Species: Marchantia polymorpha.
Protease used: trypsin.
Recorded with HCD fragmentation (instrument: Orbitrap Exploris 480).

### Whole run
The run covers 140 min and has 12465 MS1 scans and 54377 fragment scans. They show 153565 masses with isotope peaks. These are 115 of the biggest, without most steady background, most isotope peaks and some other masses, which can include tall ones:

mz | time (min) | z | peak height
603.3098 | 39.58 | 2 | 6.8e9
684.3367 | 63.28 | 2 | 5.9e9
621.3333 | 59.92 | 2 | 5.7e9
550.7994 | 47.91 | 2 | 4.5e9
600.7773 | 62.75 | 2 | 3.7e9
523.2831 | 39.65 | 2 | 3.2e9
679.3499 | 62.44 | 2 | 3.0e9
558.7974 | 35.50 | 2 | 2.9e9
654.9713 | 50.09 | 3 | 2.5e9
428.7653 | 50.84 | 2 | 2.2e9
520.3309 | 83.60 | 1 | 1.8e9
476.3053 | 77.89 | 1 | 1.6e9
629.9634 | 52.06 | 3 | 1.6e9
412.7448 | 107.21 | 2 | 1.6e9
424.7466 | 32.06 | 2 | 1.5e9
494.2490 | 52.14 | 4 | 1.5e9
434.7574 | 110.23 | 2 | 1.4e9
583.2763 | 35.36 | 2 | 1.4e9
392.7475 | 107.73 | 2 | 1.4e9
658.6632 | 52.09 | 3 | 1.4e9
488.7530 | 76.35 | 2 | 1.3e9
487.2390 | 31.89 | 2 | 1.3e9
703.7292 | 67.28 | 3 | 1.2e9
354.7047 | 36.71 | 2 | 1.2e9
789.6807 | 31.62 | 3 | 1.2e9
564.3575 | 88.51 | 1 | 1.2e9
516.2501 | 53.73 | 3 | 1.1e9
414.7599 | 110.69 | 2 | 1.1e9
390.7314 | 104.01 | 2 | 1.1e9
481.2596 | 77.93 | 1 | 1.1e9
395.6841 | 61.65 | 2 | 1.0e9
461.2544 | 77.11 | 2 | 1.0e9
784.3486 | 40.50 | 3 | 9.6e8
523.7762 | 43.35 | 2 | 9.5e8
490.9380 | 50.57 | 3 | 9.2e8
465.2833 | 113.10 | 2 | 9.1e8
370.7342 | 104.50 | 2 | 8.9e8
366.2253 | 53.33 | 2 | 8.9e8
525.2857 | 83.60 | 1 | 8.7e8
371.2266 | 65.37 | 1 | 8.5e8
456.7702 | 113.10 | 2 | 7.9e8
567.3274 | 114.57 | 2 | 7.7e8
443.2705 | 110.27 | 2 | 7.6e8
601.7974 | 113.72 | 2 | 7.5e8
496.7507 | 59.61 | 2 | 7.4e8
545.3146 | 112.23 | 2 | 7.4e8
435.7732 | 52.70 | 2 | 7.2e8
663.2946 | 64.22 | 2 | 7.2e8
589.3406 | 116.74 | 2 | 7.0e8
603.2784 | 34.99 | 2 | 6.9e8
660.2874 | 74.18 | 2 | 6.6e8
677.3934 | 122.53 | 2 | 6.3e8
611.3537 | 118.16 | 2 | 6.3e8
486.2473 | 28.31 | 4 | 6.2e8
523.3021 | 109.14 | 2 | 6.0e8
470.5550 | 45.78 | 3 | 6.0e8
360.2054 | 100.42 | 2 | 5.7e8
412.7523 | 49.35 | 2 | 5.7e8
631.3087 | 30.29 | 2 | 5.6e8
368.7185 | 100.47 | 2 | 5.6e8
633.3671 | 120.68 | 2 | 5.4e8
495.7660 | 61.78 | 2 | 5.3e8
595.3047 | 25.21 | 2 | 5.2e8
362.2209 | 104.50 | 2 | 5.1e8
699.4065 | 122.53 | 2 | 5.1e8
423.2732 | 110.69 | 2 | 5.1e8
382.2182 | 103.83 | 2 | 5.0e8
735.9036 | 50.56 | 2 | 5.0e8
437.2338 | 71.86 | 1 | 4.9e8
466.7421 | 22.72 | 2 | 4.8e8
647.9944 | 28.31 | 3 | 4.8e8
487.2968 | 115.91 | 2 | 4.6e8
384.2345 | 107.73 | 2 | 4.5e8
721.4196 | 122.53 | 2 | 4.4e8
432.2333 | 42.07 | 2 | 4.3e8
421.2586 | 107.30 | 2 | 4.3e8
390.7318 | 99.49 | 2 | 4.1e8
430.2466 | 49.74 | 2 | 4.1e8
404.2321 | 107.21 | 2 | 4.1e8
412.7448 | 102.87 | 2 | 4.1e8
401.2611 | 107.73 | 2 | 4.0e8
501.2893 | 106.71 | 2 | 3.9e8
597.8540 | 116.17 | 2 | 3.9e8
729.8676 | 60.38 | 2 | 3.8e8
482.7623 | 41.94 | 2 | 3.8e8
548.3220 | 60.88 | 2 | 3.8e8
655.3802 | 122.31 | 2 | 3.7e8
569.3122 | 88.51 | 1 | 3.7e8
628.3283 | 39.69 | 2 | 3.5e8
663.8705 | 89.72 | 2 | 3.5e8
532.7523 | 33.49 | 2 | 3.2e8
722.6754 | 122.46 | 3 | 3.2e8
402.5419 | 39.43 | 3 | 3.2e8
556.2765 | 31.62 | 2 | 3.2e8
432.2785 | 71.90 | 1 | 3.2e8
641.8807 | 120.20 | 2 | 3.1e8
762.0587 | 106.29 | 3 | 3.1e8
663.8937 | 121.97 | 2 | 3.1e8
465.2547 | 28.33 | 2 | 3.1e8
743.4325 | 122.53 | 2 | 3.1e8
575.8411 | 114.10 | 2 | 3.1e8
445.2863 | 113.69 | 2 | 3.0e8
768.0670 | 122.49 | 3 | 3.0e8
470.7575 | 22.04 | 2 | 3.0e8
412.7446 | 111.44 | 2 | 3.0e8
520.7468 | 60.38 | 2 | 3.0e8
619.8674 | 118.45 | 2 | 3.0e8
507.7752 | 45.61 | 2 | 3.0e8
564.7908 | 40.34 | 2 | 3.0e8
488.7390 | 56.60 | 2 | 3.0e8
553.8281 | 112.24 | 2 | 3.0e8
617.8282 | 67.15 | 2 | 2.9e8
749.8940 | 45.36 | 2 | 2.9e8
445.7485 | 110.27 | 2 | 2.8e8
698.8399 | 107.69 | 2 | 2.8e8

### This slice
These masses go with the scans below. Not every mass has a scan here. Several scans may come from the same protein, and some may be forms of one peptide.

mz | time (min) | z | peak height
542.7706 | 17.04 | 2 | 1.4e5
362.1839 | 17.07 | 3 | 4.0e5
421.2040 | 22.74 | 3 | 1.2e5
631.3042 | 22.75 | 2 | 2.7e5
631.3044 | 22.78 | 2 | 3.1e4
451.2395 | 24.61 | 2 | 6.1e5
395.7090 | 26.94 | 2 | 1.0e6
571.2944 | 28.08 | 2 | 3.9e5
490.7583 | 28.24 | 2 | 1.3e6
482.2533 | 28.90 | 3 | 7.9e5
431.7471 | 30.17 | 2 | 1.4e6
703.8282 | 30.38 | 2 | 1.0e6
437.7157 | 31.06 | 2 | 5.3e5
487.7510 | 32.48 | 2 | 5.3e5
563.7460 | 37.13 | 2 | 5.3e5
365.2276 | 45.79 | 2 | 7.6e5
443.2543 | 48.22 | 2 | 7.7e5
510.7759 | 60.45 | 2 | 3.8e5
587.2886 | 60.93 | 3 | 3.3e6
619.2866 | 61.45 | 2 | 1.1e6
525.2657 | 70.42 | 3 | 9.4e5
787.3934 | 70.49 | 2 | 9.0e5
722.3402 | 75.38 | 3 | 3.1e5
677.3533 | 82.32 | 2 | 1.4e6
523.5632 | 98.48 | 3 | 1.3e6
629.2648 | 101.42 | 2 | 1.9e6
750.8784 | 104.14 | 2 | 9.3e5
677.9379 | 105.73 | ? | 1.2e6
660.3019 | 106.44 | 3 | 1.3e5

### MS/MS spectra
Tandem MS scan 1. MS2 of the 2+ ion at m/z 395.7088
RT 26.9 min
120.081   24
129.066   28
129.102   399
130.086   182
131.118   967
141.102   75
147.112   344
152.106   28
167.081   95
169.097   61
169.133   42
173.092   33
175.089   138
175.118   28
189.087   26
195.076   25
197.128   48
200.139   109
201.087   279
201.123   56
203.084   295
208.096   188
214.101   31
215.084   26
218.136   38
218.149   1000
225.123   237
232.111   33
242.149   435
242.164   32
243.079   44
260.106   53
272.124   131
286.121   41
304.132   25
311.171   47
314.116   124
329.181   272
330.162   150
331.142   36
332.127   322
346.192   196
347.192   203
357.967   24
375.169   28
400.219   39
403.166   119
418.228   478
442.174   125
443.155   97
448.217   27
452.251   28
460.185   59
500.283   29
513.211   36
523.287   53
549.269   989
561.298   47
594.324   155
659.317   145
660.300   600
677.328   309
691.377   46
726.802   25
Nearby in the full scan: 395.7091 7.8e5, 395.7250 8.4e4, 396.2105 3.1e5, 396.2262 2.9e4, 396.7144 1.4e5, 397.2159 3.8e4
Potential peptides:
* LQMAEAK, probability 99%
Source protein: SH3 domain-containing protein (Mp_7g18190, A0AAF6C106)
Ion assignments:
147.112: y1
218.149: y2
347.192: y3
418.228: y4
549.269: y5
677.328: y6
242.149: b2
129.102: y1-H2O
130.086: y1-NH3
200.139: y2-H2O
201.123: y2-NH3
329.181: y3-H2O
330.162: y3-NH3
400.219: y4-H2O
659.317: y6-H2O
660.300: y6-NH3
225.123: b2-NH3
173.092: int(AE-CO)
175.089: int(MA-CO)
201.087: int(AE)
203.084: int(MA)
232.111: int(QM-CO)
260.106: int(QM)
272.124: int(AEA)
314.116: int(MAE-H2O)
331.142: int(QMA)
332.127: int(MAE)
403.166: int(MAEA)
460.185: int(QMAE)

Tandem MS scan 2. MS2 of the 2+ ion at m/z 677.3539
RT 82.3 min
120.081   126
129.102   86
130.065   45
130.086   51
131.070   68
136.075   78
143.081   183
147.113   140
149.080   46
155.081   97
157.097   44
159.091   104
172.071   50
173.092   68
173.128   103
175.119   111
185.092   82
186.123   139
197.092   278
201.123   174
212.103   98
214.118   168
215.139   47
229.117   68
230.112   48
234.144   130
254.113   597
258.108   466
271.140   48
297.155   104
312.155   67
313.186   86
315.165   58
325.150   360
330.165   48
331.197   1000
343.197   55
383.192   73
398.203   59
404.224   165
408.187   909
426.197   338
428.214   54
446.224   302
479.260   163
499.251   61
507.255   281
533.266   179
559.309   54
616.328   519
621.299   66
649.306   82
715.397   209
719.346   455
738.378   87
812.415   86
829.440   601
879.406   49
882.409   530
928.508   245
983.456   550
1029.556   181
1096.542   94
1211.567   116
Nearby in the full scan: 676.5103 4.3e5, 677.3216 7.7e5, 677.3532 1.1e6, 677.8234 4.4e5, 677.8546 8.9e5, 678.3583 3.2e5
Potential peptides: no reliable match

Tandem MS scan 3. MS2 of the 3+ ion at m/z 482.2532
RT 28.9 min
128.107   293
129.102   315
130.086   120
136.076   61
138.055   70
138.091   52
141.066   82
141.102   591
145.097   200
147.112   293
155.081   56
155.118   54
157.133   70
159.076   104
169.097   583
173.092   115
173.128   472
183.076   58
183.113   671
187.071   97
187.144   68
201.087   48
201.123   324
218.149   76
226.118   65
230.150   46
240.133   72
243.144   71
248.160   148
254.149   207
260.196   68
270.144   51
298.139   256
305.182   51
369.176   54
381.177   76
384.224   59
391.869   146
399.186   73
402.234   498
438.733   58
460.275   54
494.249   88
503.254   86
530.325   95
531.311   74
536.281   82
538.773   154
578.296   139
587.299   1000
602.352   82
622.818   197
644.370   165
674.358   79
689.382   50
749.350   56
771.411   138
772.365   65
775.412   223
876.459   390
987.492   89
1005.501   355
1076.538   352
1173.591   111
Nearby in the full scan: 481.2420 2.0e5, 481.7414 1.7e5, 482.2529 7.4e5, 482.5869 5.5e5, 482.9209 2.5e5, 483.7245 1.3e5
Potential peptides:
* VTAPAETMNKPSAK, probability 99%
Source protein: NADPH-protochlorophyllide oxidoreductase (AXG93_3825s1070, A0A176W842)
Ion assignments:
147.112: y1
218.149: y2
305.182: y3
402.234: y4
530.325: y5
644.370: y6
775.412: y7
876.459: y8
438.733: y8++
1005.501: y9
503.254: y9++
1076.538: y10
538.773: y10++
1173.591: y11
587.299: y11++
391.869: y11+++
622.818: y12++
201.123: b2
129.102: y1-H2O
130.086: y1-NH3
384.224: y4-H2O
987.492: y9-H2O
494.249: y9-H2O++
578.296: y11-H2O++
183.113: b2-H2O
254.149: b3-H2O
173.128: a2
141.066: int(SA-H2O)
141.102: int(AP-CO)
145.097: int(TA-CO)
155.081: int(TA-H2O)
159.076: int(SA)
169.097: int(AP)
173.092: int(TA)
183.076: int(AE-H2O)
201.087: int(AE)
240.133: int(APA)
243.144: int(NK)
270.144: int(TAP)
298.139: int(PAE)
369.176: int(APAE)
399.186: int(PAET)

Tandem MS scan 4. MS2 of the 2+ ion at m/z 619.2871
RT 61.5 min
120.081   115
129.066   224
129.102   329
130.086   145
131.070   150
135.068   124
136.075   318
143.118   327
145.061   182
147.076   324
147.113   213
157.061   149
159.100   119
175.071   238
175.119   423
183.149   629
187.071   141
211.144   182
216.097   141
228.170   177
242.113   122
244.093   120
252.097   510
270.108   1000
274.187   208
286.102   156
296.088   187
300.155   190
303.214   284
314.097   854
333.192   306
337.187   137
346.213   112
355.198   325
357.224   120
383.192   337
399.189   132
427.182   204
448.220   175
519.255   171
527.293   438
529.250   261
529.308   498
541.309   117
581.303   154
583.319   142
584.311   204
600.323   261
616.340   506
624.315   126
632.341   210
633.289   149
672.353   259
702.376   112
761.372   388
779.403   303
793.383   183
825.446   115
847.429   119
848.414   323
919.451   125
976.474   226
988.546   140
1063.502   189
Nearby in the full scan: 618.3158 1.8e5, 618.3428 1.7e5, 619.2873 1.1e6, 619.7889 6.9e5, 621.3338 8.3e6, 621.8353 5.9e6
Potential peptides:
* SSSGASELADWK, probability 99%
Source protein: Uncharacterized protein (Mp_1g10040, A0AAF6ANH6)
Ion assignments:
147.113: y1
333.192: y2
448.220: y3
519.255: y4
632.341: y5
848.414: y7
919.451: y8
976.474: y9
1063.502: y10
175.071: b2
129.102: y1-H2O
130.086: y1-NH3
157.061: b2-H2O
244.093: b3-H2O
147.076: a2
216.097: int(SGA)
300.155: int(LAD)

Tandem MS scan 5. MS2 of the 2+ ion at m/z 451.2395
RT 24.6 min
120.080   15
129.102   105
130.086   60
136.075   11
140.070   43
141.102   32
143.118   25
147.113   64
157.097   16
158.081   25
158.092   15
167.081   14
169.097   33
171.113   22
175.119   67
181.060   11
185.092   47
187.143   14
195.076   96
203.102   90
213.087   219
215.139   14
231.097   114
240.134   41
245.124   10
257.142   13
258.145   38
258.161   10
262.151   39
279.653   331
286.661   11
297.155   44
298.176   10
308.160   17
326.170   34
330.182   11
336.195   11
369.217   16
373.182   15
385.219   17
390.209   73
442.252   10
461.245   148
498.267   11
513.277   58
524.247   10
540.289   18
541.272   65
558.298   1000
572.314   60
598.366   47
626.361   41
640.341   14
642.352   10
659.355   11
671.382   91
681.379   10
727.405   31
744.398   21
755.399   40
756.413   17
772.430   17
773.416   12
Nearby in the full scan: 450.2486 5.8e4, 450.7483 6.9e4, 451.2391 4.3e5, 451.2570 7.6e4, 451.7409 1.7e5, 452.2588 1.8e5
Potential peptides:
* ETIPAQSR, probability 99%
Source protein: SAP domain-containing protein (AXG93_4363s1020, A0A176W2N2)
Ion assignments:
175.119: y1
262.151: y2
390.209: y3
461.245: y4
558.298: y5
279.653: y5++
671.382: y6
336.195: y6++
772.430: y7
231.097: b2
158.092: y1-NH3
245.124: y2-NH3
373.182: y3-NH3
540.289: y5-H2O
541.272: y5-NH3
755.399: y7-NH3
213.087: b2-H2O
326.170: b3-H2O
203.102: a2
141.102: int(PA-CO)
169.097: int(PA)
187.143: int(TI-CO)
215.139: int(TI)
297.155: int(PAQ)

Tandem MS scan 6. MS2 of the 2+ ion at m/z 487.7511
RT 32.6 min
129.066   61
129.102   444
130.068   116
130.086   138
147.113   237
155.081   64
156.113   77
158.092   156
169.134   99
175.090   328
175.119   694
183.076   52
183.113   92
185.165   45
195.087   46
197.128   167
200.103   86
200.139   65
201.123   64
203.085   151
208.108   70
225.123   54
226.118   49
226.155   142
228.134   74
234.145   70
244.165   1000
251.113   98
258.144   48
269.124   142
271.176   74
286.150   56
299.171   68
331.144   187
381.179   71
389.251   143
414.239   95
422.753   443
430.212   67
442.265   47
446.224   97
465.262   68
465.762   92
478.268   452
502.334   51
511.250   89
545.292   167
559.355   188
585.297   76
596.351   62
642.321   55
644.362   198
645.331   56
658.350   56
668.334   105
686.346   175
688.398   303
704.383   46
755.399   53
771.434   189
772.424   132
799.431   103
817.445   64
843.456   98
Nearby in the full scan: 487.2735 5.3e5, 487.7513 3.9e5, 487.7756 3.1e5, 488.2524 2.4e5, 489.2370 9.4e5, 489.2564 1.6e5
Potential peptides:
* MAQVVSDPK, probability 99%
Source protein: NADPH-protochlorophyllide oxidoreductase (AXG93_3825s1070, A0A176W842)
Ion assignments:
147.113: y1
244.165: y2
446.224: y4
545.292: y5
644.362: y6
772.424: y7
843.456: y8
203.085: b2
331.144: b3
430.212: b4
129.102: y1-H2O
130.086: y1-NH3
226.155: y2-H2O
755.399: y7-NH3
175.090: a2
299.171: int(AQV)

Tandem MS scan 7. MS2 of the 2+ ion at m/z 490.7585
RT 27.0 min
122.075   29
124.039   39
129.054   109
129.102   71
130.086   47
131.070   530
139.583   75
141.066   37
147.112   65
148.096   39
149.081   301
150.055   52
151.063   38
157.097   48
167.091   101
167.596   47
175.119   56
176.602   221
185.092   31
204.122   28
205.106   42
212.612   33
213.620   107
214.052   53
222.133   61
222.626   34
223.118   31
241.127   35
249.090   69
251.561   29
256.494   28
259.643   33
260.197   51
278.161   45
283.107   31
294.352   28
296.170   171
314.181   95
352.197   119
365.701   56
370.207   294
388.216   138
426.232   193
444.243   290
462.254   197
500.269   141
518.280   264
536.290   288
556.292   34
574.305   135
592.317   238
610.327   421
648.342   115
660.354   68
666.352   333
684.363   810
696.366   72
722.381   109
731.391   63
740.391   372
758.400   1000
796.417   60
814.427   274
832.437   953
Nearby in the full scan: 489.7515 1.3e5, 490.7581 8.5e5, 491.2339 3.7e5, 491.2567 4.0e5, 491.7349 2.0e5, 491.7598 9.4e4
Potential peptides: unidentified

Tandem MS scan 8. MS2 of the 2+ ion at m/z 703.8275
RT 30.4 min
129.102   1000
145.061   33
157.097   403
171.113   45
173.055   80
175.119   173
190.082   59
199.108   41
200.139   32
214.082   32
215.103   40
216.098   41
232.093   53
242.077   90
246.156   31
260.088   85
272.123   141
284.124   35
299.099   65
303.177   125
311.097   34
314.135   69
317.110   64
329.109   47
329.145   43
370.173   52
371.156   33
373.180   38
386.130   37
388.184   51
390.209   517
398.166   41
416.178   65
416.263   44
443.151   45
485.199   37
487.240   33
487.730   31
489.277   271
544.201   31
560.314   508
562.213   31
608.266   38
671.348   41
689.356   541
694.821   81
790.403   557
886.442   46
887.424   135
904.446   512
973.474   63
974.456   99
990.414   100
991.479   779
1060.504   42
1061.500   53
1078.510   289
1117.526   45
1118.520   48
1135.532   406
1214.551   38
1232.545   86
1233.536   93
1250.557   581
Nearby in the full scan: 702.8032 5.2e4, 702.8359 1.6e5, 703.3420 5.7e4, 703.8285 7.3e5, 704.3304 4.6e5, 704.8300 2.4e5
Potential peptides:
* GVDGSSNTEAVSGAR, probability 99%
Source protein: Uncharacterized protein (Mp_1g10040, A0AAF6ANH6)
Ion assignments:
175.119: y1
246.156: y2
303.177: y3
390.209: y4
489.277: y5
560.314: y6
689.356: y7
790.403: y8
904.446: y9
991.479: y10
1078.510: y11
1135.532: y12
1250.557: y13
157.097: b2
272.123: b3
329.145: b4
416.178: b5
1232.545: b14
373.180: y4-NH3
671.348: y7-H2O
886.442: y9-H2O
887.424: y9-NH3
973.474: y10-H2O
974.456: y10-NH3
487.240: y10-H2O++
487.730: y10-NH3++
1060.504: y11-H2O
1117.526: y12-H2O
1233.536: y13-NH3
398.166: b5-H2O
485.199: b6-H2O
129.102: a2
388.184: a5
694.821: p-H2O++
145.061: int(GS)
171.113: int(AV)
173.055: int(DG)
214.082: int(GSS-H2O)
215.103: int(VD)
216.098: int(NT)
232.093: int(GSS)
242.077: int(DGS-H2O)
260.088: int(DGS)
1061.500: y11-H2O M+1
1118.520: y12-H2O M+1

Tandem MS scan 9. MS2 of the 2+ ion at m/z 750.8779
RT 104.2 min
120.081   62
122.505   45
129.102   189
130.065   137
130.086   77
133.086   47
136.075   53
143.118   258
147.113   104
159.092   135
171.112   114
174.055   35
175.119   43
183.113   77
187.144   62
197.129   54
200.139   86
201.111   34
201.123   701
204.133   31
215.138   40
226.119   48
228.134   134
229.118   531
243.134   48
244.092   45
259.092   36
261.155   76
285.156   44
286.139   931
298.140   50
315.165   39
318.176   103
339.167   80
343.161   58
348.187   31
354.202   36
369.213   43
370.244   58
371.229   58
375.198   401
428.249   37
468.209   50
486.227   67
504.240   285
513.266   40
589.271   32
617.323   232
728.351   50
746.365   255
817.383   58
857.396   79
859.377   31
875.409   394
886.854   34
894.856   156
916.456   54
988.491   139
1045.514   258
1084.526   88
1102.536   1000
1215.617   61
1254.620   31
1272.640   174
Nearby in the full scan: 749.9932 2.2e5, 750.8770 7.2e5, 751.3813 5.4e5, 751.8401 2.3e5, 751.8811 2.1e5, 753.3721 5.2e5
Potential peptides:
* DLGLGGLEELEGGGGK, probability 99%
Source protein: MHD domain-containing protein (Mp_7g15640, A0AAF6C016)
Ion assignments:
147.113: y1
204.133: y2
261.155: y3
318.176: y4
375.198: y5
504.240: y6
617.323: y7
746.365: y8
875.409: y9
988.491: y10
1045.514: y11
1102.536: y12
1215.617: y13
1272.640: y14
229.118: b2
286.139: b3
513.266: b6
129.102: y1-H2O
130.086: y1-NH3
486.227: y6-H2O
728.351: y8-H2O
857.396: y9-H2O
1084.526: y12-H2O
1254.620: y14-H2O
201.123: a2
143.118: int(LG-CO)
171.112: int(LG)
215.138: int(LE-CO)
228.134: int(GLG)
243.134: int(LE)
244.092: int(EGG)
259.092: int(EE)
285.156: int(GLGG)

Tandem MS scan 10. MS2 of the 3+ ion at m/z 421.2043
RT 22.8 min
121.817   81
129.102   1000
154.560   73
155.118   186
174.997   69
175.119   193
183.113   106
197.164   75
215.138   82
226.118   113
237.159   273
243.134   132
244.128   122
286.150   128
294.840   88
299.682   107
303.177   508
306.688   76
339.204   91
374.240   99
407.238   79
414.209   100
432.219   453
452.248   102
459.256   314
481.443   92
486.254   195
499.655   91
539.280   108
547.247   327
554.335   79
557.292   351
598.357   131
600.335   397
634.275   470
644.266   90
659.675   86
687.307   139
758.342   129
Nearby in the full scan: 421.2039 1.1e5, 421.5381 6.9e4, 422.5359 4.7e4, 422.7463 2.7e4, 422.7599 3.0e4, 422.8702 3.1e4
Potential peptides:
* DKLEAASDEQR, probability 99%
Source protein: SAP domain-containing protein (AXG93_4363s1020, A0A176W2N2)
Ion assignments:
175.119: y1
303.177: y2
432.219: y3
547.247: y4
634.275: y5
244.128: b2
486.254: b4
557.292: b5
286.150: y2-NH3
414.209: y3-H2O
687.307: y6-H2O
758.342: y7-H2O
226.118: b2-H2O
339.204: b3-H2O
539.280: b5-H2O
215.138: int(LE-CO)
243.134: int(LE)

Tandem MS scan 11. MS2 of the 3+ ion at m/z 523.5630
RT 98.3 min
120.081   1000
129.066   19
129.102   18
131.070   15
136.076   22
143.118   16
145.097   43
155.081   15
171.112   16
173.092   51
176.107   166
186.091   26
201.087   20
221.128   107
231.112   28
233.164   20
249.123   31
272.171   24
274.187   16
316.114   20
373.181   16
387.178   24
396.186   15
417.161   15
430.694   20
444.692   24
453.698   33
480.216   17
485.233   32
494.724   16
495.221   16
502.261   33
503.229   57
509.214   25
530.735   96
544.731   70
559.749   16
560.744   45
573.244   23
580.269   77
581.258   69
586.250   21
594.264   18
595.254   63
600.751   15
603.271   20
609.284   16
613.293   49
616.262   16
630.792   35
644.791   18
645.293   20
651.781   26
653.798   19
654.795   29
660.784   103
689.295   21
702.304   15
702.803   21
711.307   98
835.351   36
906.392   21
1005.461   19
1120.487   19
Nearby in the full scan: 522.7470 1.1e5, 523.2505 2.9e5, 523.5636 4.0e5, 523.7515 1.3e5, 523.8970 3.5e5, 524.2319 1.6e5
Potential peptides:
* FTAEDVAPPLQEVD + a calcium ion in place of two protons (+37.947 Da) (site open), probability 40%
Source protein: KOW domain-containing protein (AXG93_3256s1440, A0A176VK13), if the peptide is right
Ion assignments:
835.351: y7
906.392: y8
1005.461: y9
1120.487: y10
249.123: b2
231.112: b2-H2O
645.293: b6-H2O
221.128: a2
143.118: int(VA-CO)
145.097: int(TA-CO)
155.081: int(TA-H2O)
171.112: int(VA)
173.092: int(TA)
201.087: int(AE)
316.114: int(AED)
417.161: int(TAED)
120.081: immonium F

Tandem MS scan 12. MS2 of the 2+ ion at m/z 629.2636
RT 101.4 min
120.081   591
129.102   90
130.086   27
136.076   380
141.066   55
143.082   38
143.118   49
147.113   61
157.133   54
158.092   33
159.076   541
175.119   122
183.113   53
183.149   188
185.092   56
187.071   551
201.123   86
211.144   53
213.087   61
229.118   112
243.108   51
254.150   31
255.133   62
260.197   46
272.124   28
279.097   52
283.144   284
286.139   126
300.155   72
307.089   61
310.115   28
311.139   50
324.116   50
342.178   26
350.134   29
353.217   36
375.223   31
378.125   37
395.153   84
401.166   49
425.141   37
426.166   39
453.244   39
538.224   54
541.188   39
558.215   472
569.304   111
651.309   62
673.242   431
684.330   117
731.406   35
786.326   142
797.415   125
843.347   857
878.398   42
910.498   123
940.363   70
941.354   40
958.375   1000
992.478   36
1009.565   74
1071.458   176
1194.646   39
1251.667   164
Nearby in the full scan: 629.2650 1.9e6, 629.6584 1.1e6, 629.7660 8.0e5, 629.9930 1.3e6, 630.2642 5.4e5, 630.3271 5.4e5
Potential peptides:
* DALDGLDYAC(+45.99)R, probability 99%
Source protein: Uncharacterized protein (AXG93_2294s1090, A0A176WFB3)
Ion assignments:
175.119: y1
324.116: y2
395.153: y3
558.215: y4
673.242: y5
786.326: y6
843.347: y7
958.375: y8
1071.458: y9
187.071: b2
300.155: b3
158.092: y1-NH3
307.089: y2-NH3
378.125: y3-NH3
541.188: y4-NH3
940.363: y8-H2O
941.354: y8-NH3
159.076: a2
201.123: int(LD-CO)
229.118: int(LD)
279.097: int(DY)
286.139: int(LDG)
350.134: int(DYA)
401.166: int(DGLD)
136.076: immonium Y

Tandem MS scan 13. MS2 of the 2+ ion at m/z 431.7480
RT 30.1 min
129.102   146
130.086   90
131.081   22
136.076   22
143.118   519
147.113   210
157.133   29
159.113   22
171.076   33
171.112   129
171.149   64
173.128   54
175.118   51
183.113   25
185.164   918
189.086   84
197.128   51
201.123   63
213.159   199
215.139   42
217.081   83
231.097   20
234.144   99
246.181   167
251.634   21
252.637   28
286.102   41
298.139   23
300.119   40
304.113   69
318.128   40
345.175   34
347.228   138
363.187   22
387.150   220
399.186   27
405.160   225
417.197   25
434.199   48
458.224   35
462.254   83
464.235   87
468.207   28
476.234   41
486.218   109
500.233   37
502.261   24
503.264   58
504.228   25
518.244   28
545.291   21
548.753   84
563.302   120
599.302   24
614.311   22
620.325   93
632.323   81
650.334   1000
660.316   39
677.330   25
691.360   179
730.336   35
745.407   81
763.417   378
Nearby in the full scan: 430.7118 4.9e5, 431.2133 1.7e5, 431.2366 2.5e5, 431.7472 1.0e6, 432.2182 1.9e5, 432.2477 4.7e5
Potential peptides:
* VLSTDTVK, probability 99%
Source protein: SAP domain-containing protein (AXG93_4363s1020, A0A176W2N2)
Ion assignments:
147.113: y1
246.181: y2
347.228: y3
462.254: y4
563.302: y5
650.334: y6
763.417: y7
213.159: b2
129.102: y1-H2O
130.086: y1-NH3
545.291: y5-H2O
632.323: y6-H2O
745.407: y7-H2O
599.302: b6-H2O
185.164: a2
171.076: int(ST-H2O)
173.128: int(LS-CO)
183.113: int(LS-H2O)
189.086: int(ST)
201.123: int(LS)
217.081: int(TD)
286.102: int(STD-H2O)
300.119: int(TDT-H2O)
304.113: int(STD)
318.128: int(TDT)
405.160: int(STDT)
417.197: int(LSTD)

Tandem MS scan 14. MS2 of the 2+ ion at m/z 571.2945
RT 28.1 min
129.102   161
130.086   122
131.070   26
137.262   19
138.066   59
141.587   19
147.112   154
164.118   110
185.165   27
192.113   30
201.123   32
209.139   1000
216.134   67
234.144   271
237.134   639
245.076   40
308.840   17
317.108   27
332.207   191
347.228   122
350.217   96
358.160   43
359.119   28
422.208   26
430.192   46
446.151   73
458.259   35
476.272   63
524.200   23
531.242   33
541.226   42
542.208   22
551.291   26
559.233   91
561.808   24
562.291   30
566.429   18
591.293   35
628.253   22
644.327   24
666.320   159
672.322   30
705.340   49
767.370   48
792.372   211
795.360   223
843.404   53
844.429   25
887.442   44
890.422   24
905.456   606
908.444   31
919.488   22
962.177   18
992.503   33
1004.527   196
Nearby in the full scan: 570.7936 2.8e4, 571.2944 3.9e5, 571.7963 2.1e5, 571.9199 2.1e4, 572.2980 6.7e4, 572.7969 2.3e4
Potential peptides:
* HVISNDELSK, probability 99%
Source protein: Uncharacterized protein (AXG93_685s1010, A0A176WGV0)
Ion assignments:
147.112: y1
234.144: y2
347.228: y3
476.272: y4
591.293: y5
705.340: y6
792.372: y7
905.456: y8
1004.527: y9
237.134: b2
350.217: b3
551.291: b5
666.320: b6
795.360: b7
908.444: b8
129.102: y1-H2O
130.086: y1-NH3
216.134: y2-H2O
458.259: y4-H2O
887.442: y8-H2O
332.207: b3-H2O
209.139: a2
767.370: a7
562.291: p-H2O++
201.123: int(IS)
245.076: int(DE)
317.108: int(SND)
358.160: int(DEL)
359.119: int(NDE)
430.192: int(ISND)
446.151: int(SNDE)

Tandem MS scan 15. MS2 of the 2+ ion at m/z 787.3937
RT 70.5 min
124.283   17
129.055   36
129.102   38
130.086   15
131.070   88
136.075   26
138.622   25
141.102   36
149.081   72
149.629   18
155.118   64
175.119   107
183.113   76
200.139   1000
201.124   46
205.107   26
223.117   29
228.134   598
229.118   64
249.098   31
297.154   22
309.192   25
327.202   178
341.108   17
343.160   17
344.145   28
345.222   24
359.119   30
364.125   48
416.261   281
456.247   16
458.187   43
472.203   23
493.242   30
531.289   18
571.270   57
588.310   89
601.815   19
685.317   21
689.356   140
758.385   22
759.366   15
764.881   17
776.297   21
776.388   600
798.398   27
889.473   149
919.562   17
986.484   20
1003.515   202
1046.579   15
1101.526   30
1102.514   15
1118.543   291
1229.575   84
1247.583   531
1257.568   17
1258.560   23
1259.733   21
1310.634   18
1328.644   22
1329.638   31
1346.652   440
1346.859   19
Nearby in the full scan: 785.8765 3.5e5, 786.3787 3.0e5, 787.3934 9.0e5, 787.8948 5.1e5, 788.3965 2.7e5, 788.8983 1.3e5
Potential peptides:
* NIVEDNISTGDAGLR, probability 99%
Source protein: Uncharacterized protein (Mp_1g10040, A0AAF6ANH6)
Ion assignments:
175.119: y1
345.222: y3
416.261: y4
531.289: y5
588.310: y6
689.356: y7
776.388: y8
889.473: y9
1003.515: y10
1118.543: y11
1247.583: y12
1346.652: y13
228.134: b2
327.202: b3
456.247: b4
571.270: b5
685.317: b6
798.398: b7
986.484: b9
758.385: y8-H2O
759.366: y8-NH3
1328.644: y13-H2O
309.192: b3-H2O
200.139: a2
183.113: int(IS-H2O)
201.124: int(IS)
229.118: int(VE)
341.108: int(EDN-H2O)
343.160: int(DNI)
344.145: int(VED)
359.119: int(EDN)
458.187: int(VEDN)
472.203: int(EDNI)
1329.638: y13-H2O M+1

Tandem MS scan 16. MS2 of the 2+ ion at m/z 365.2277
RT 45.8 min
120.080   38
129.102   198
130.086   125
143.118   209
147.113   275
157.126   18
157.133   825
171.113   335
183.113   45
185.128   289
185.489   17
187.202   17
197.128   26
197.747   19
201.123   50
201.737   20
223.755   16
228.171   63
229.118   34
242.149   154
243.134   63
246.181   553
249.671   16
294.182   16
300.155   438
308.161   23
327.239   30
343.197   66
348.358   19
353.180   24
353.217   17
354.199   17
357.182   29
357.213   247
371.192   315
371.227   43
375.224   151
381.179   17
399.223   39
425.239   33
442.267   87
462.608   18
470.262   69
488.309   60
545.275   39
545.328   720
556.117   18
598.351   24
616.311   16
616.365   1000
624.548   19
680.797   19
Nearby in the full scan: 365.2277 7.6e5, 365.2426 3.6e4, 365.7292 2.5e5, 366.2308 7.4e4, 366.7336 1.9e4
Potential peptides:
* LAGIEVK, probability 99%
Source protein: Uncharacterized protein (Mp_1g10040, A0AAF6ANH6)
Ion assignments:
147.113: y1
246.181: y2
375.224: y3
488.309: y4
545.328: y5
616.365: y6
185.128: b2
242.149: b3
129.102: y1-H2O
130.086: y1-NH3
228.171: y2-H2O
357.213: y3-H2O
598.351: y6-H2O
157.133: a2
143.118: int(GI-CO)
171.113: int(GI)
201.123: int(EV-CO)
229.118: int(EV)
243.134: int(IE)
300.155: int(GIE)
371.192: int(AGIE)
399.223: int(GIEV)

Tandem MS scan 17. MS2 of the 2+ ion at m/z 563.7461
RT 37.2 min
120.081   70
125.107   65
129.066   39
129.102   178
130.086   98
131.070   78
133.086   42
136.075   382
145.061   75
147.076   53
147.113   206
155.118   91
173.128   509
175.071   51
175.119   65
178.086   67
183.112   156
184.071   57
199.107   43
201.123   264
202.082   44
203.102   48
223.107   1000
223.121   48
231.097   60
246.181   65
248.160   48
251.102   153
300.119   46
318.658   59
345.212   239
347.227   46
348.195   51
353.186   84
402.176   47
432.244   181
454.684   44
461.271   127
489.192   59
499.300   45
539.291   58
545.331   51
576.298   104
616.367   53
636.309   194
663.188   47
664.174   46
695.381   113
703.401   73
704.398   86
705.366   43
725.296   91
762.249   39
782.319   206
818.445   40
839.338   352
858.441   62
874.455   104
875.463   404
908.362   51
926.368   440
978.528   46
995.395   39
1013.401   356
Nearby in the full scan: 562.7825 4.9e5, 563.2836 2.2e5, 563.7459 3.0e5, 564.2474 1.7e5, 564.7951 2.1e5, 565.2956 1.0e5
Potential peptides:
* LSSGGC(+45.99)DNTVK, probability 99%
Source protein: Anaphase-promoting complex subunit 4 WD40 domain-containing protein (Mp_4g02570, A0AAF6B5J9)
Ion assignments:
147.113: y1
246.181: y2
347.227: y3
461.271: y4
576.298: y5
725.296: y6
782.319: y7
839.338: y8
926.368: y9
1013.401: y10
201.123: b2
129.102: y1-H2O
130.086: y1-NH3
908.362: y9-H2O
454.684: y9-H2O++
995.395: y10-H2O
183.112: b2-H2O
762.249: b8-H2O
173.128: a2
184.071: int(SGG-H2O)
202.082: int(SGG)

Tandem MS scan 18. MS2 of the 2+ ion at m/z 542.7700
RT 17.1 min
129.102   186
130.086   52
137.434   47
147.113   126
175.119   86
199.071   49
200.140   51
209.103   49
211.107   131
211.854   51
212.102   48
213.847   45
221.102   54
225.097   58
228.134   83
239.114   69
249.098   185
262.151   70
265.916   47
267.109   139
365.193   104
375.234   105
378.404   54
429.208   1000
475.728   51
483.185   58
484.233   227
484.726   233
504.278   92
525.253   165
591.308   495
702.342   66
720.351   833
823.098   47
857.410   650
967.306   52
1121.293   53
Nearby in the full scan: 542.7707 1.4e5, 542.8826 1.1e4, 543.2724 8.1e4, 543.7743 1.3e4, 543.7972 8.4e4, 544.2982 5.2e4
Potential peptides:
* VQHESELSR, probability 99%
Source protein: Uncharacterized protein (Mp_1g10040, A0AAF6ANH6)
Ion assignments:
175.119: y1
262.151: y2
375.234: y3
504.278: y4
591.308: y5
720.351: y6
857.410: y7
429.208: y7++
228.134: b2
365.193: b3
702.342: y6-H2O
484.233: y8-H2O++
484.726: y8-NH3++
211.107: b2-NH3
200.140: a2
239.114: int(HE-CO)
249.098: int(HE-H2O)
267.109: int(HE)
483.185: int(HESE)

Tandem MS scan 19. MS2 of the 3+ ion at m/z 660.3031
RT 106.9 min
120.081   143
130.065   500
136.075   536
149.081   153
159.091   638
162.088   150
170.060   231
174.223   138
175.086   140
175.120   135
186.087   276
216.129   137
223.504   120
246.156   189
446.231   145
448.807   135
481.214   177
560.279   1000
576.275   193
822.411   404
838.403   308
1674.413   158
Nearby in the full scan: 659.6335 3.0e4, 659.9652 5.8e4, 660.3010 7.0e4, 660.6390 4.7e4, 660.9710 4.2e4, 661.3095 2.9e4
Potential peptides: no confident match

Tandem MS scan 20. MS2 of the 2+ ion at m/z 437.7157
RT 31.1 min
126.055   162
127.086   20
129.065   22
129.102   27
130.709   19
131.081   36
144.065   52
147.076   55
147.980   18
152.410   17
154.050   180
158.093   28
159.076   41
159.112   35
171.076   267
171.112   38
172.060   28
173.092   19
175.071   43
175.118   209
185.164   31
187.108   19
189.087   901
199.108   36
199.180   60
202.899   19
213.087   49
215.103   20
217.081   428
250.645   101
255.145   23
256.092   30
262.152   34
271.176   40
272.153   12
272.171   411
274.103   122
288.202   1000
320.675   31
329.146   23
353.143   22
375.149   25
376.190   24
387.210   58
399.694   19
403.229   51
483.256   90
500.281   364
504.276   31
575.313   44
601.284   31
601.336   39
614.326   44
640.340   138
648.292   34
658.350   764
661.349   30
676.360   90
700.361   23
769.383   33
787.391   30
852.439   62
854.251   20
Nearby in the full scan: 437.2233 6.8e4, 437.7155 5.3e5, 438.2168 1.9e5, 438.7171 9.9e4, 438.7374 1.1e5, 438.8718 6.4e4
Potential peptides:
* SEGTPDLR, probability 99%
Source protein: Rhodanese domain-containing protein (Mp_5g05200, A0AAF6BF53)
Ion assignments:
175.118: y1
288.202: y2
403.229: y3
500.281: y4
250.645: y4++
658.350: y6
787.391: y7
217.081: b2
274.103: b3
375.149: b4
158.093: y1-NH3
271.176: y2-NH3
483.256: y4-NH3
640.340: y6-H2O
320.675: y6-H2O++
769.383: y7-H2O
256.092: b3-H2O
189.087: a2
131.081: int(GT-CO)
159.076: int(GT)
171.112: int(TP-CO)
199.108: int(TP)
213.087: int(PD)

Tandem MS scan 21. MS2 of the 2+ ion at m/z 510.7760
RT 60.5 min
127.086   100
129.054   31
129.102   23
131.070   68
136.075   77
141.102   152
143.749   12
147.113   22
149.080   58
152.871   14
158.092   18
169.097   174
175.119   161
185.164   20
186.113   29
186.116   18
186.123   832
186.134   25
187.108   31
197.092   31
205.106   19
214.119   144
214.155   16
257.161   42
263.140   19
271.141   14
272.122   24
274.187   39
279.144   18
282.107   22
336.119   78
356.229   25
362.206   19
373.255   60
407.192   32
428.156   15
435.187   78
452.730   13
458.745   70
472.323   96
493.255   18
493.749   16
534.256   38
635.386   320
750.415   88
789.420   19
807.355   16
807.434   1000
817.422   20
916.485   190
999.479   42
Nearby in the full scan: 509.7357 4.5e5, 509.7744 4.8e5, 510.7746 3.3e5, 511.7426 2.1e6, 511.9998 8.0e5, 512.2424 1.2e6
Potential peptides:
* NVGDYVVVR, probability 99%
Source protein: SH3 domain-containing protein (Mp_7g18190, A0AAF6C106)
Ion assignments:
175.119: y1
274.187: y2
373.255: y3
472.323: y4
635.386: y5
750.415: y6
807.434: y7
214.119: b2
271.141: b3
158.092: y1-NH3
257.161: y2-NH3
356.229: y3-NH3
789.420: y7-H2O
197.092: b2-NH3
186.123: a2
263.140: int(YV)
272.122: int(VGD)
336.119: int(GDY)
362.206: int(YVV)
435.187: int(VGDY)
136.075: immonium Y

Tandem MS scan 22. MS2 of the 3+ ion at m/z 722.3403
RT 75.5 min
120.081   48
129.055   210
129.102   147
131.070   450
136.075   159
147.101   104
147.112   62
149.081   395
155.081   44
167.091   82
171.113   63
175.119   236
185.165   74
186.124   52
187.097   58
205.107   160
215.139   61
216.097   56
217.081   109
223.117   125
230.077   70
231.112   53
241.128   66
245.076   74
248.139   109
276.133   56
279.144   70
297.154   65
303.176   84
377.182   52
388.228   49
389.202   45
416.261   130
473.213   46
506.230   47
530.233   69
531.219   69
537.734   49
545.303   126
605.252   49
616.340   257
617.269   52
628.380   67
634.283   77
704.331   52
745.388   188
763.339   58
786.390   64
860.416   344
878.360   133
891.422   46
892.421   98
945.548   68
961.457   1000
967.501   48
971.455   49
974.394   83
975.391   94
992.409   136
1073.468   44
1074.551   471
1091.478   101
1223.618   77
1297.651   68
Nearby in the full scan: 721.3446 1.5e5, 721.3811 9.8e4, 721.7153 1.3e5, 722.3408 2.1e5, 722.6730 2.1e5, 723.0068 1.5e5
Potential peptides:
* QFTGGGSQDNVITDEAELQR, probability 99%
Source protein: SH3 domain-containing protein (Mp_7g18190, A0AAF6C106)
Ion assignments:
175.119: y1
303.176: y2
416.261: y3
545.303: y4
616.340: y5
745.388: y6
860.416: y7
961.457: y8
1074.551: y9
276.133: b2
377.182: b3
763.339: b8
878.360: b9
992.409: b10
1091.478: b11
473.213: b5-H2O
530.233: b6-H2O
531.219: b6-NH3
617.269: b7-H2O
974.394: b10-H2O
975.391: b10-NH3
1073.468: b11-H2O
248.139: a2
215.139: int(IT)
216.097: int(SQ)
217.081: int(TD)
230.077: int(DN)
245.076: int(DE)
120.081: immonium F

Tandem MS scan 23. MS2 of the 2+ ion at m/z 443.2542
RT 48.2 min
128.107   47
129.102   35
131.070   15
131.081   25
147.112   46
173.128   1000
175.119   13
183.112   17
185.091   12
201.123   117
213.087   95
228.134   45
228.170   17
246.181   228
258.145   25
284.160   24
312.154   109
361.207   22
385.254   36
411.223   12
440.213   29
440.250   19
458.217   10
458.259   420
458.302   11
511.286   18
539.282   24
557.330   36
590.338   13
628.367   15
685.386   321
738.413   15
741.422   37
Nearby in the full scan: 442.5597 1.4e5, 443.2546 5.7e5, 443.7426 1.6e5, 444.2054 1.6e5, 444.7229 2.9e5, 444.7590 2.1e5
Potential peptides:
* SIGAVPDVK, probability 99%
Source protein: SAP domain-containing protein (AXG93_4363s1020, A0A176W2N2)
Ion assignments:
147.112: y1
246.181: y2
361.207: y3
458.259: y4
557.330: y5
628.367: y6
685.386: y7
201.123: b2
258.145: b3
129.102: y1-H2O
228.170: y2-H2O
440.250: y4-H2O
183.112: b2-H2O
173.128: a2
185.091: int(PD-CO)
213.087: int(PD)
228.134: int(GAV)
312.154: int(VPD)
411.223: int(VPDV)

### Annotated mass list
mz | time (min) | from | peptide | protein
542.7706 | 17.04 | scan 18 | VQHESELSR | Uncharacterized protein (A0AAF6ANH6)
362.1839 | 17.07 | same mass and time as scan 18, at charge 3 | VQHESELSR | Uncharacterized protein (A0AAF6ANH6)
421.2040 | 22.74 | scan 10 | DKLEAASDEQR | SAP domain-containing protein (A0A176W2N2)
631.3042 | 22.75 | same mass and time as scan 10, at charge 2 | DKLEAASDEQR | SAP domain-containing protein (A0A176W2N2)
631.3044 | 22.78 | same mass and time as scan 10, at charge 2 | DKLEAASDEQR | SAP domain-containing protein (A0A176W2N2)
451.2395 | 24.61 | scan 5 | ETIPAQSR | SAP domain-containing protein (A0A176W2N2)
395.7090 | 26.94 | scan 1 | LQMAEAK | SH3 domain-containing protein (A0AAF6C106)
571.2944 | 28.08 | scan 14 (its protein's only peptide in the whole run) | HVISNDELSK | Uncharacterized protein (A0A176WGV0) (rests on one peptide)
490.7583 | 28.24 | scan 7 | unknown | -
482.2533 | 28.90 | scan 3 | VTAPAETMNKPSAK | NADPH-protochlorophyllide oxidoreductase (A0A176W842)
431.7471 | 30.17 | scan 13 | VLSTDTVK | SAP domain-containing protein (A0A176W2N2)
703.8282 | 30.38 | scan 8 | GVDGSSNTEAVSGAR | Uncharacterized protein (A0AAF6ANH6)
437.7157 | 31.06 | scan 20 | SEGTPDLR | Rhodanese domain-containing protein (A0AAF6BF53)
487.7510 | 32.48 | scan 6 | MAQVVSDPK | NADPH-protochlorophyllide oxidoreductase (A0A176W842)
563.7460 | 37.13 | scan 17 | LSSGGC(+45.99)DNTVK | Anaphase-promoting complex subunit 4 WD40 domain-containing protein (A0AAF6B5J9)
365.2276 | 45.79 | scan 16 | LAGIEVK | Uncharacterized protein (A0AAF6ANH6)
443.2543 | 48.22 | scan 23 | SIGAVPDVK | SAP domain-containing protein (A0A176W2N2)
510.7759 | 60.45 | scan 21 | NVGDYVVVR | SH3 domain-containing protein (A0AAF6C106)
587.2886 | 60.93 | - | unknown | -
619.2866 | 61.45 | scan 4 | SSSGASELADWK | Uncharacterized protein (A0AAF6ANH6)
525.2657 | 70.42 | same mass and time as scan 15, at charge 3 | NIVEDNISTGDAGLR | Uncharacterized protein (A0AAF6ANH6)
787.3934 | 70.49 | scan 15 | NIVEDNISTGDAGLR | Uncharacterized protein (A0AAF6ANH6)
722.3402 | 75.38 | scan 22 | QFTGGGSQDNVITDEAELQR | SH3 domain-containing protein (A0AAF6C106)
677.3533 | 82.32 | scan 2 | unknown | -
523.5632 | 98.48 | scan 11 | FTAEDVAPPLQEVD, carrying a calcium ion in place of two protons (+37.947 Da) at an undetermined site (only a guess) | KOW domain-containing protein (A0A176VK13), if the peptide is right
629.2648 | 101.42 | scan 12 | DALDGLDYAC(+45.99)R | Uncharacterized protein (A0A176WFB3)
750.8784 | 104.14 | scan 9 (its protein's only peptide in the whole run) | DLGLGGLEELEGGGGK | MHD domain-containing protein (A0AAF6C016) (rests on one peptide)
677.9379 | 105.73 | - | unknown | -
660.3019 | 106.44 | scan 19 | unknown | -

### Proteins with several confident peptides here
- Scans 1, 21 and 22: 3 peptides of SH3 domain-containing protein (Mp_7g18190, A0AAF6C106). These scans cover residues 25-44, 190-196 and 336-344 of its 383 residues.
- Scans 3 and 6: 2 peptides of NADPH-protochlorophyllide oxidoreductase (AXG93_3825s1070, A0A176W842). These scans cover residues 71-84 and 349-357 of its 402 residues.
- Scans 4, 8, 15, 16 and 18: 5 peptides of Uncharacterized protein (Mp_1g10040, A0AAF6ANH6). These scans cover residues 333-347, 405-416, 498-506, 599-605 and 689-703 of its 727 residues.
- Scans 5, 10, 13 and 23: 4 peptides of SAP domain-containing protein (AXG93_4363s1020, A0A176W2N2). These scans cover residues 397-407, 461-469 and 474-489 of its 748 residues.